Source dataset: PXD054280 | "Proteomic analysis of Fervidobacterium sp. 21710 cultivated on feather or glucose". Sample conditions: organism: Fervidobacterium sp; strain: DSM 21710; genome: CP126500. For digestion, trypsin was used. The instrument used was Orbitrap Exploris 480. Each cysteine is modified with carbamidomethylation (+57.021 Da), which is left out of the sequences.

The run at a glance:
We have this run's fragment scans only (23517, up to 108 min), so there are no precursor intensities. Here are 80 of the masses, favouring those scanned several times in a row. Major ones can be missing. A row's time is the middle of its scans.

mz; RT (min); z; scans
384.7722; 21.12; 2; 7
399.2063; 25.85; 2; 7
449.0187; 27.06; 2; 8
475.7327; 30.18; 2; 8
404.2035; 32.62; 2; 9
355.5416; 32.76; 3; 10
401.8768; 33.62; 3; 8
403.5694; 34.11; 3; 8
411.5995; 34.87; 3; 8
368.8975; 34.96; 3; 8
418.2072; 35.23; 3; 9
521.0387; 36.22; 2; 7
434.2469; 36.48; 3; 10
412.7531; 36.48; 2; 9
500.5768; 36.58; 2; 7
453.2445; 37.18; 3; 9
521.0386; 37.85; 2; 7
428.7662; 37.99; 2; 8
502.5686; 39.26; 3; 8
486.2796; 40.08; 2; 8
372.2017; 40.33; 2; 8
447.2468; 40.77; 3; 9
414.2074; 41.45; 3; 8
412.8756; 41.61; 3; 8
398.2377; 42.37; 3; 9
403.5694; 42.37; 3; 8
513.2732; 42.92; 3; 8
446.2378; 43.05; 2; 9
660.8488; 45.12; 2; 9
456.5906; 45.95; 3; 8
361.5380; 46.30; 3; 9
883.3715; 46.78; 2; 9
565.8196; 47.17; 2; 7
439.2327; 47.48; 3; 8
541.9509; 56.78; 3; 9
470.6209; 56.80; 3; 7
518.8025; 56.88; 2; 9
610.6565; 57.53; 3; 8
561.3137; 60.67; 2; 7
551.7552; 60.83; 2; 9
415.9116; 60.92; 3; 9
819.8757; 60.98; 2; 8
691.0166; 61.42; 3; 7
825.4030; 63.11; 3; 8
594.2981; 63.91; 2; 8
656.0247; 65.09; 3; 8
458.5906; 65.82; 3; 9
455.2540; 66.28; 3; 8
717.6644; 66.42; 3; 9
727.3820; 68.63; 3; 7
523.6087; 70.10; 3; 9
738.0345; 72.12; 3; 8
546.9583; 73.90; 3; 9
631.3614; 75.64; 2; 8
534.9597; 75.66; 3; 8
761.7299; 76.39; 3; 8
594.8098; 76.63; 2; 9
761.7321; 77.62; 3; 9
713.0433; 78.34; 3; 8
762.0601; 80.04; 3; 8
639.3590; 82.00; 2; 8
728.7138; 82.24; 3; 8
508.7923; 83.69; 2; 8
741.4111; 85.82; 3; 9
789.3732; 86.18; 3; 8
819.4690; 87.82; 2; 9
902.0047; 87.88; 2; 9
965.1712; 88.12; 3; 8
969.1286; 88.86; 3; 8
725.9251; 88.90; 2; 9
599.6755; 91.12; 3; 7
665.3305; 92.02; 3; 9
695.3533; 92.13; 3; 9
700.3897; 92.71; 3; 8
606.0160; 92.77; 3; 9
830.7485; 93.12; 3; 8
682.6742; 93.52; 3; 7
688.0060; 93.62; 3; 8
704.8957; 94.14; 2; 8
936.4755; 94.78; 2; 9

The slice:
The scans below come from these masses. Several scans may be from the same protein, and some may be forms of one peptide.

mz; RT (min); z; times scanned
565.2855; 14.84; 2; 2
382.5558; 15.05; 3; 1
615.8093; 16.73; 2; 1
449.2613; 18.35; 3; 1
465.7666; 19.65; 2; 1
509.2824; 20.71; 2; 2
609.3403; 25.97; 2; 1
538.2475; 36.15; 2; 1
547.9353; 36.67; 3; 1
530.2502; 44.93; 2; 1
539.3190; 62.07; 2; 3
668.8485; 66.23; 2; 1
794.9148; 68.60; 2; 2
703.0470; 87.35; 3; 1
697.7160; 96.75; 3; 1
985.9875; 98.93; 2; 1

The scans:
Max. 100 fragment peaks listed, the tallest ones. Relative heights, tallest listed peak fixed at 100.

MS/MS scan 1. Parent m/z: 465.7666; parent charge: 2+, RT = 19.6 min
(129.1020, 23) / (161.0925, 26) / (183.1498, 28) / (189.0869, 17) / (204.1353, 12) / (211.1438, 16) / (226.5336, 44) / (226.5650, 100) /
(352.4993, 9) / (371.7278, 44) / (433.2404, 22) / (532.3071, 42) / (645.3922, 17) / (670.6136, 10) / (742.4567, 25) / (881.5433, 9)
Leading candidate: TSPLVTQGK (prob. 99%)
Protein: Branched-chain amino acid ABC transporter substrate-binding protein (JM64_00595, A0A172T112, Fervidobacterium pennivorans)
Peak annotations: y1-H2O = 129.10, a2 = 161.09, internal PL-CO = 183.15, b2 = 189.09, y2 = 204.14, internal PL = 211.14, y7++ = 371.73, y4 = 433.24, y5 = 532.31, y6 = 645.39, y7 = 742.46

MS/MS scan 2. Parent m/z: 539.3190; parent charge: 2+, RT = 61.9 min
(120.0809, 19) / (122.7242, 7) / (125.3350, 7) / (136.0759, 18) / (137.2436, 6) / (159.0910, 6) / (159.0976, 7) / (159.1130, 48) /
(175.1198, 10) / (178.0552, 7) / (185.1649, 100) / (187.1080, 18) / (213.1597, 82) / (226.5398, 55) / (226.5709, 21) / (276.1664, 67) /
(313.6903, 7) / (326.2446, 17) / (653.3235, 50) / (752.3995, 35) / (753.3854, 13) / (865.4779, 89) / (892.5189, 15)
Leading candidate: IVLVYVDTR (prob. 99%)
Protein: Branched-chain amino acid ABC transporter substrate-binding protein (JM64_00595, A0A172T112, Fervidobacterium pennivorans)
Peak annotations: imm Y = 136.08, y1 = 175.12, a2 = 185.16, b2 = 213.16, y2 = 276.17, b3 = 326.24, y5 = 653.32, y6 = 752.40, y7 = 865.48

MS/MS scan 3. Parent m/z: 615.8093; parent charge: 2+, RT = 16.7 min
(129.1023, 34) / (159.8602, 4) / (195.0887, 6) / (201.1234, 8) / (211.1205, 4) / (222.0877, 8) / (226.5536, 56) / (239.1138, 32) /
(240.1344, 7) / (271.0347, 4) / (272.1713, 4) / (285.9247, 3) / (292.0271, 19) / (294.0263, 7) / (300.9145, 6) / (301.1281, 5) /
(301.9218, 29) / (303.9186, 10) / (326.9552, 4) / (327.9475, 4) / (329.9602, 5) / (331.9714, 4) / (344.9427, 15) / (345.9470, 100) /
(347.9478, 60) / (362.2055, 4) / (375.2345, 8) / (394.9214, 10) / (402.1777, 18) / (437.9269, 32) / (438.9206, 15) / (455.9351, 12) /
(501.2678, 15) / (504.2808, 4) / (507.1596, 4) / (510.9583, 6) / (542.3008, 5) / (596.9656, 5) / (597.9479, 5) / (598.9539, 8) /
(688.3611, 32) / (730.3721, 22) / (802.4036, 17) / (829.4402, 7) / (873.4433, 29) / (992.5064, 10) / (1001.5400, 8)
Leading candidate: THYVPEAANTK (prob. 85%)
Protein: Branched-chain amino acid ABC transporter substrate-binding protein (JM64_00595, A0A172T112, Fervidobacterium pennivorans)
Peak annotations: y1-H2O = 129.10, a2 = 211.12, b2 = 239.11, y3 = 362.21, b3 = 402.18, y5 = 504.28, y7 = 730.37, y8 = 829.44, y9 = 992.51

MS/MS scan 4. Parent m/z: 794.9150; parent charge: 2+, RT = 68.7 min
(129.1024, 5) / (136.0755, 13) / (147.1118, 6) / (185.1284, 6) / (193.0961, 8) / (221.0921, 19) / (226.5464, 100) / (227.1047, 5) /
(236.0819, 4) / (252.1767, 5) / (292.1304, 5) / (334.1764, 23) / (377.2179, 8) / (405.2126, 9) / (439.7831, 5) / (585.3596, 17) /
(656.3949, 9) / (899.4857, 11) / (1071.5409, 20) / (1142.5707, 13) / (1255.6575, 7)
Leading candidate: GYILAGDGADAPELVK (prob. 99%)
Protein: Branched-chain amino acid ABC transporter substrate-binding protein (JM64_00595, A0A172T112, Fervidobacterium pennivorans)
Peak annotations: y1-H2O = 129.10, imm Y = 136.08, y1 = 147.11, internal LA = 185.13, a2 = 193.10, b2 = 221.09, internal PE = 227.10, b3 = 334.18, y5 = 585.36, y6 = 656.39, y9 = 899.49, y11 = 1071.54, y12 = 1142.57, y13 = 1255.66

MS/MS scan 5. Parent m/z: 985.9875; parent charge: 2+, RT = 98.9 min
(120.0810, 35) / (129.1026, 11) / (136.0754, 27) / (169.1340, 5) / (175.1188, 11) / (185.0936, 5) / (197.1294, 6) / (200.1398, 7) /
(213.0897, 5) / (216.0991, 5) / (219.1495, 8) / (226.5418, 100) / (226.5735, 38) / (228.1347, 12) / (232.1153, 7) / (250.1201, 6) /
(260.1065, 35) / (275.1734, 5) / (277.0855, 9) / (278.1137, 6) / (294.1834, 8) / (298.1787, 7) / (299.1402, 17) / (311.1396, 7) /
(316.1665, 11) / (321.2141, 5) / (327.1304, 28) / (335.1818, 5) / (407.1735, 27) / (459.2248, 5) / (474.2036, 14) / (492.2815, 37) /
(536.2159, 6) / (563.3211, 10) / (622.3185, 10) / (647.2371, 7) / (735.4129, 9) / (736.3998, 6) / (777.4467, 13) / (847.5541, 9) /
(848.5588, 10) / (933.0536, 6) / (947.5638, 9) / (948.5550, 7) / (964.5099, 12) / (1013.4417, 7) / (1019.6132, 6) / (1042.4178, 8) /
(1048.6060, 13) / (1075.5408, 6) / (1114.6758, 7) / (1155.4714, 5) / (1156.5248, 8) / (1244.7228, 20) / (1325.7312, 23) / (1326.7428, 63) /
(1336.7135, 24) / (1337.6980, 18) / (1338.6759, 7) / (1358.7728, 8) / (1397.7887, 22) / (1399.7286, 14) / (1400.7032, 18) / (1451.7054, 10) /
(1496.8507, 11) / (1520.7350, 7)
Leading candidate: VCFIDPFQGTALAEFAGK (prob. 90%)
Protein: Branched-chain amino acid ABC transporter substrate-binding protein (JM64_00595, A0A172T112, Fervidobacterium pennivorans)
Peak annotations: imm F = 120.08, y1-H2O = 129.10, a2 = 232.12, b2 = 260.11, y3 = 275.17, b3 = 407.17, y6 = 622.32, y7 = 735.41, y10 = 964.51, y11-NH3 = 1075.54, y13 = 1336.71, y14 = 1451.71

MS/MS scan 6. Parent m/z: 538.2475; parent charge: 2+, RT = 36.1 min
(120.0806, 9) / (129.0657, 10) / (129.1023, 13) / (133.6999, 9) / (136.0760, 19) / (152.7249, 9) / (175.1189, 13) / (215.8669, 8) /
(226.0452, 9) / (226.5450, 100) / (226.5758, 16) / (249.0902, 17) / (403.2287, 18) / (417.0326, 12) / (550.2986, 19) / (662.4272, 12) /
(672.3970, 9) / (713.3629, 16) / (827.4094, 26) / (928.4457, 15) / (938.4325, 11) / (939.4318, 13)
Leading candidate: M[Oxidation]TNYFVER (prob. 99%)
Protein: Branched-chain amino acid ABC transporter substrate-binding protein (JM64_00595, A0A172T112, Fervidobacterium pennivorans)
Peak annotations: imm F = 120.08, imm Y = 136.08, y1 = 175.12, b2 = 249.09, y3 = 403.23, y4 = 550.30, y5 = 713.36, y6 = 827.41, y7 = 928.45

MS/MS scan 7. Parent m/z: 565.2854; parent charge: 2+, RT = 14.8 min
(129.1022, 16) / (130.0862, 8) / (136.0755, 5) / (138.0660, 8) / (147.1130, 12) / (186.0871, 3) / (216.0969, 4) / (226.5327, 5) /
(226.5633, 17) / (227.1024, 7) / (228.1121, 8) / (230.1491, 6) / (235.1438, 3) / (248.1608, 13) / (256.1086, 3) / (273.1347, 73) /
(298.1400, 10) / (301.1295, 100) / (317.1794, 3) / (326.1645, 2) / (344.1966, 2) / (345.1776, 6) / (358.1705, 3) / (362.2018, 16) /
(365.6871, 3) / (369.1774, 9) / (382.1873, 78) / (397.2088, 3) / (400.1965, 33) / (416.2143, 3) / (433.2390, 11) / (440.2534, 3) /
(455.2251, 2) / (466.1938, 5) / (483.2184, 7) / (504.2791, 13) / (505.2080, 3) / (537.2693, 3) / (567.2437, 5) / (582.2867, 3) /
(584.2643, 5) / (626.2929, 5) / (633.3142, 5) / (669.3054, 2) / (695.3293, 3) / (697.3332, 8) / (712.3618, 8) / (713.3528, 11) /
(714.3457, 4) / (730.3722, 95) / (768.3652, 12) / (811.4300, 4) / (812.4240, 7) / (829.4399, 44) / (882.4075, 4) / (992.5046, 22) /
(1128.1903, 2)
Against scan 3, the neutral mass is about 101.05 Da lighter. The peaks in common include that scan's y3, y5, y7, y8 and y9. Shifted by that mass: scan 3's b3 to 301.13 (b2 here).
Leading candidate: HYVPEAANTK (prob. 99%)
Protein: Branched-chain amino acid ABC transporter substrate-binding protein (JM64_00595, A0A172T112, Fervidobacterium pennivorans)
Peak annotations: y1-H2O = 129.10, y1-NH3 = 130.09, imm Y = 136.08, y1 = 147.11, internal AN = 186.09, internal NT = 216.10, internal PE = 227.10, y2-H2O = 230.15, y2 = 248.16, a2 = 273.13, internal PEA = 298.14, b2 = 301.13, y3-H2O = 344.20, y3-NH3 = 345.18, internal AANT = 358.17, y3 = 362.20, y7++ = 365.69, internal PEAA = 369.18, b3-H2O = 382.19, internal VPEA = 397.21, b3 = 400.20, y4-NH3 = 416.21, y4 = 433.24, internal PEAAN = 483.22, y5 = 504.28, internal PEAANT = 584.26, b5 = 626.29, y6 = 633.31, b6 = 697.33, y7-H2O = 712.36, y7-NH3 = 713.35, y7 = 730.37, b7 = 768.37, y8-H2O = 811.43, y8-NH3 = 812.42, y8 = 829.44, b8 = 882.41, y9 = 992.50

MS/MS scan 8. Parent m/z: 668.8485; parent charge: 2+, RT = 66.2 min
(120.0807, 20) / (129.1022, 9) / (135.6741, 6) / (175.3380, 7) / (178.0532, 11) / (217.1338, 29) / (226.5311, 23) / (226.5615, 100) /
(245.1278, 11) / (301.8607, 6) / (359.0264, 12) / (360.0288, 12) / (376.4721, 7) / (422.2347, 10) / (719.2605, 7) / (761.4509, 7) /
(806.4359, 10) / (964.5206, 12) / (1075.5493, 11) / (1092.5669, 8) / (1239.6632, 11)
Leading candidate: PFQGTALAEFAGK (prob. 90%)
Protein: Branched-chain amino acid ABC transporter substrate-binding protein (JM64_00595, A0A172T112, Fervidobacterium pennivorans)
Peak annotations: imm F = 120.08, y1-H2O = 129.10, a2 = 217.13, b2 = 245.13, y4 = 422.23, y8 = 806.44, y10 = 964.52, y11-NH3 = 1075.55, y11 = 1092.57

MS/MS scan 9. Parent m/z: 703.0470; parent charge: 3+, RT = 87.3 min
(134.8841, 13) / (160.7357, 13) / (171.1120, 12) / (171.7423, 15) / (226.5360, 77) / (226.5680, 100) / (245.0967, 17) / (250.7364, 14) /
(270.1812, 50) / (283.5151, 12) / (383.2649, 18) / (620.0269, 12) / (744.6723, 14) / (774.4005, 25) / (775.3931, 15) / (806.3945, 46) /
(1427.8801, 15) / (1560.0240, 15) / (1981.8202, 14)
Leading candidate: IGVLLPM[Oxidation]TGGLSAFGDWTKK (prob. 60%)
Protein: Branched-chain amino acid ABC transporter substrate-binding protein (JM64_00595, A0A172T112, Fervidobacterium pennivorans), if the peptide is right
Peak annotations: b2 = 171.11, b3 = 270.18, b4 = 383.26, y15-CH4SO++ = 774.40, y15++ = 806.39

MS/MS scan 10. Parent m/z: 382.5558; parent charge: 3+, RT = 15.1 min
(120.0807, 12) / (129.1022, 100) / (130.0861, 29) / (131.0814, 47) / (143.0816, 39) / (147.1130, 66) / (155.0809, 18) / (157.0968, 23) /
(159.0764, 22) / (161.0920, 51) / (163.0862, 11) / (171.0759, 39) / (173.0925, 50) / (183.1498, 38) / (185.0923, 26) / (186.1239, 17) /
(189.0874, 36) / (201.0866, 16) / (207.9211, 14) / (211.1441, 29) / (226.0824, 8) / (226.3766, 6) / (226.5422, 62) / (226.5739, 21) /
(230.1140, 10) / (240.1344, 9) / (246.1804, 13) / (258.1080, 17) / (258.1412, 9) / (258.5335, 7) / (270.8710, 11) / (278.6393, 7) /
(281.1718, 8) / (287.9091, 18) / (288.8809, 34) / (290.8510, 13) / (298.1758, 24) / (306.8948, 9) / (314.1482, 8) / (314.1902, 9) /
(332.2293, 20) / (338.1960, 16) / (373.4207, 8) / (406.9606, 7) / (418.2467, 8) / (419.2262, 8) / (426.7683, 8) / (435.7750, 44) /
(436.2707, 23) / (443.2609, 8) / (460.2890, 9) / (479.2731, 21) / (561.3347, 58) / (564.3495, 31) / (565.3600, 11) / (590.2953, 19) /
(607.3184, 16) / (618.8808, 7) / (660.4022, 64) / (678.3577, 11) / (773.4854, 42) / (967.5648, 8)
Leading candidate: STSPLVTQGKK (prob. 99%)
Protein: Branched-chain amino acid ABC transporter substrate-binding protein (JM64_00595, A0A172T112, Fervidobacterium pennivorans)
Peak annotations: y1-H2O = 129.10, y1-NH3 = 130.09, y1 = 147.11, a2 = 161.09, b2-H2O = 171.08, b2 = 189.09, b3-H2O = 258.11, y5++ = 281.17, y8+++ = 290.85, internal SPL = 298.18, y3 = 332.23, y8-H2O++ = 426.77, y8++ = 435.78, y4-NH3 = 443.26, y4 = 460.29, y5 = 561.33, y6 = 660.40, y7 = 773.49

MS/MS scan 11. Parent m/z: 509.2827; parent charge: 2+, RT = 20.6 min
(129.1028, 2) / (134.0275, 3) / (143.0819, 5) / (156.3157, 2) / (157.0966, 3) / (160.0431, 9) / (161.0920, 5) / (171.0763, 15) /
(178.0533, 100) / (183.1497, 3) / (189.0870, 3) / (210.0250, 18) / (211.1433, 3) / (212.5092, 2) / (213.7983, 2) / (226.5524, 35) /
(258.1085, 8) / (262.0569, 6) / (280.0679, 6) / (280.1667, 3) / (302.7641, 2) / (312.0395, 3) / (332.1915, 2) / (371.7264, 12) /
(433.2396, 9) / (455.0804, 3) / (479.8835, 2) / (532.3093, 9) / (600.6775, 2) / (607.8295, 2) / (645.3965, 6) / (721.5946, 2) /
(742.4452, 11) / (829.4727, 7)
Relative to scan 1, the neutral mass is about 87.03 Da heavier. Recurring here: that scan's y4, y5, y6, y7 and y7++.
Leading candidate: STSPLVTQGK (prob. 99%)
Protein: Branched-chain amino acid ABC transporter substrate-binding protein (JM64_00595, A0A172T112, Fervidobacterium pennivorans)
Peak annotations: y1-H2O = 129.10, a2 = 161.09, b2-H2O = 171.08, b2 = 189.09, b3-H2O = 258.11, y3 = 332.19, y7++ = 371.73, y4 = 433.24, y5 = 532.31, y6 = 645.40, y7 = 742.45, y8 = 829.47

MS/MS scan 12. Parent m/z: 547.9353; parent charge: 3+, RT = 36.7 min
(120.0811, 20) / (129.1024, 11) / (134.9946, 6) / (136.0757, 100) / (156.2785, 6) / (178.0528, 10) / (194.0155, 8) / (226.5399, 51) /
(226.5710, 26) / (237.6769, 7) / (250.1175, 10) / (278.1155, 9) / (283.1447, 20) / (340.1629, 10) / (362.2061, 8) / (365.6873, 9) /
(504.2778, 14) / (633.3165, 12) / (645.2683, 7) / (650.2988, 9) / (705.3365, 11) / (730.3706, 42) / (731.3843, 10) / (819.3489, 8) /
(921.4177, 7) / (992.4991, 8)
Compared with scan 3, this peptide measures about 411.18 Da heavier. The peaks in common include scan 3's y3, y5, y7 and y9. Shifted by that mass: that scan's b2 to 650.30 (b5 here).
Leading candidate: YFTTHYVPEAANTK (prob. 90%)
Protein: Branched-chain amino acid ABC transporter substrate-binding protein (JM64_00595, A0A172T112, Fervidobacterium pennivorans)
Peak annotations: imm F = 120.08, y1-H2O = 129.10, imm Y = 136.08, a2 = 283.14, internal TTH = 340.16, y3 = 362.21, y7++ = 365.69, y5 = 504.28, y6 = 633.32, b5 = 650.30, y7 = 730.37, y9 = 992.50

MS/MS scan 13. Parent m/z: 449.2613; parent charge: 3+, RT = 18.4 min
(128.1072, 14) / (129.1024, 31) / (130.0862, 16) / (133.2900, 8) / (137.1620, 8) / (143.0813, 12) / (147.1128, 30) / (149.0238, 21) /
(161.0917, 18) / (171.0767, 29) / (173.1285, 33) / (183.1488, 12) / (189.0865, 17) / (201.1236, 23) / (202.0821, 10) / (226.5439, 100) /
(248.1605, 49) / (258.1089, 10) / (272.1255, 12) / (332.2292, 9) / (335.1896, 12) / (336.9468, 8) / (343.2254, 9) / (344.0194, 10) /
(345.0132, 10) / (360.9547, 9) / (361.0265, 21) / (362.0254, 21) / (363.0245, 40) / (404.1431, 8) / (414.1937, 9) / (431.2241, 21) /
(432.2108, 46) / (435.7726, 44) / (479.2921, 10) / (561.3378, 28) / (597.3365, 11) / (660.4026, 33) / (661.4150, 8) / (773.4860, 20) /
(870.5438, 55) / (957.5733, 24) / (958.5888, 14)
Compared with scan 10, the neutral mass is about 200.12 Da heavier. Recurring here: that scan's y1, y3, y5, y6, y7 and y8++.
Leading candidate: VTSTSPLVTQGKK (prob. 99%)
Protein: Branched-chain amino acid ABC transporter substrate-binding protein (JM64_00595, A0A172T112, Fervidobacterium pennivorans)
Peak annotations: y1-H2O = 129.10, y1-NH3 = 130.09, y1 = 147.11, a2 = 173.13, b2 = 201.12, y3 = 332.23, y8++ = 435.77, y9++ = 479.29, y5 = 561.34, y6 = 660.40, y7 = 773.49, y8 = 870.54, y9 = 957.57

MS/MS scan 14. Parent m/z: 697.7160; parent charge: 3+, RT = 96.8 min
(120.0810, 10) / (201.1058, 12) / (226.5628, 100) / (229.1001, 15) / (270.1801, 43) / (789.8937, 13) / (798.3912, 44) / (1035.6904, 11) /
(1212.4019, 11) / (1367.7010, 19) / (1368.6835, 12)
Leading candidate: IGVLLPMTGGLSAFGDWTKK (prob. 60%)
Protein: Branched-chain amino acid ABC transporter substrate-binding protein (JM64_00595, A0A172T112, Fervidobacterium pennivorans), if the peptide is right
Peak annotations: imm F = 120.08, internal PM-CO = 201.11, internal PM = 229.10, b3 = 270.18, y15-NH3++ = 789.89, y15++ = 798.39, y13 = 1367.70

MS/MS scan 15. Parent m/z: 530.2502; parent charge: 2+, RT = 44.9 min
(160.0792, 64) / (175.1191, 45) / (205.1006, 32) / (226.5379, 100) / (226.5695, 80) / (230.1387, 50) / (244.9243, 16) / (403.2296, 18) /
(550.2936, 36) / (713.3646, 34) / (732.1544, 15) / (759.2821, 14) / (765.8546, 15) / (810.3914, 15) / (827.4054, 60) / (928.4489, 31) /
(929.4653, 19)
Compared with scan 6, the neutral mass is about 15.99 Da lighter. The peaks in common include that scan's y1, y3, y4, y5, y6 and y7.
Leading candidate: MTNYFVER (prob. 99%)
Protein: Branched-chain amino acid ABC transporter substrate-binding protein (JM64_00595, A0A172T112, Fervidobacterium pennivorans)
Peak annotations: y1 = 175.12, a2 = 205.10, y3 = 403.23, y4 = 550.29, y5 = 713.36, y6 = 827.41, y7 = 928.45

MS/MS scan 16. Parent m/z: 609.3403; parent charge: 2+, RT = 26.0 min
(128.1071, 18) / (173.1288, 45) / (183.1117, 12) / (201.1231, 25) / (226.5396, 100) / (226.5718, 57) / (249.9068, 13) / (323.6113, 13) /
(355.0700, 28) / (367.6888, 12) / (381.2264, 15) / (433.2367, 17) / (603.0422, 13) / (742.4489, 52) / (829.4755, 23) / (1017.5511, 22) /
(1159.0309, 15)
Relative to scan 13, the neutral mass is about 128.10 Da lighter. Recurring here: that scan's b2. Shifted by that mass: that scan's y5 to 433.24 (y4 here), y8 to 742.45 (y7 here), y9 to 829.48 (y8 here).
Leading candidate: VTSTSPLVTQGK (prob. 90%)
Protein: Branched-chain amino acid ABC transporter substrate-binding protein (JM64_00595, A0A172T112, Fervidobacterium pennivorans)
Peak annotations: a2 = 173.13, b2-H2O = 183.11, b2 = 201.12, y4 = 433.24, y7 = 742.45, y8 = 829.48, y10 = 1017.55

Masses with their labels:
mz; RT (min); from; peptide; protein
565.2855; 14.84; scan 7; HYVPEAANTK; Branched-chain amino acid ABC transporter substrate-binding protein (A0A172T112)
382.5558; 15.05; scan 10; STSPLVTQGKK; Branched-chain amino acid ABC transporter substrate-binding protein (A0A172T112)
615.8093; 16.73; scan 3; THYVPEAANTK; Branched-chain amino acid ABC transporter substrate-binding protein (A0A172T112)
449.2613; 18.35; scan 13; VTSTSPLVTQGKK; Branched-chain amino acid ABC transporter substrate-binding protein (A0A172T112)
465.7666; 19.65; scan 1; TSPLVTQGK; Branched-chain amino acid ABC transporter substrate-binding protein (A0A172T112)
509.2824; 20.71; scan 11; STSPLVTQGK; Branched-chain amino acid ABC transporter substrate-binding protein (A0A172T112)
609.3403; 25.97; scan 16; VTSTSPLVTQGK; Branched-chain amino acid ABC transporter substrate-binding protein (A0A172T112)
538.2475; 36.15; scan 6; M[Oxidation]TNYFVER; Branched-chain amino acid ABC transporter substrate-binding protein (A0A172T112)
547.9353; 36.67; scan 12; YFTTHYVPEAANTK; Branched-chain amino acid ABC transporter substrate-binding protein (A0A172T112)
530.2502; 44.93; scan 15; MTNYFVER; Branched-chain amino acid ABC transporter substrate-binding protein (A0A172T112)
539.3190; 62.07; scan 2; IVLVYVDTR; Branched-chain amino acid ABC transporter substrate-binding protein (A0A172T112)
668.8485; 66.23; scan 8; PFQGTALAEFAGK; Branched-chain amino acid ABC transporter substrate-binding protein (A0A172T112)
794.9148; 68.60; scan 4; GYILAGDGADAPELVK; Branched-chain amino acid ABC transporter substrate-binding protein (A0A172T112)
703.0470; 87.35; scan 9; IGVLLPM[Oxidation]TGGLSAFGDWTKK (uncertain); Branched-chain amino acid ABC transporter substrate-binding protein (A0A172T112), if the peptide is right
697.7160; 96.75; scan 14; IGVLLPMTGGLSAFGDWTKK (uncertain); Branched-chain amino acid ABC transporter substrate-binding protein (A0A172T112), if the peptide is right
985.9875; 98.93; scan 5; VCFIDPFQGTALAEFAGK; Branched-chain amino acid ABC transporter substrate-binding protein (A0A172T112)

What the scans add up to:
- Scans 1, 2, 3, 4, 5, 6, 7, 8, 10, 11, 12, 13, 15 and 16: 13 peptides of Branched-chain amino acid ABC transporter substrate-binding protein (JM64_00595, A0A172T112, Fervidobacterium pennivorans). These scans cover residues 58-66, 114-126, 131-148, 169-176, 235-250 and 260-273 of its 370 residues. Scans 9 and 14 may belong here too.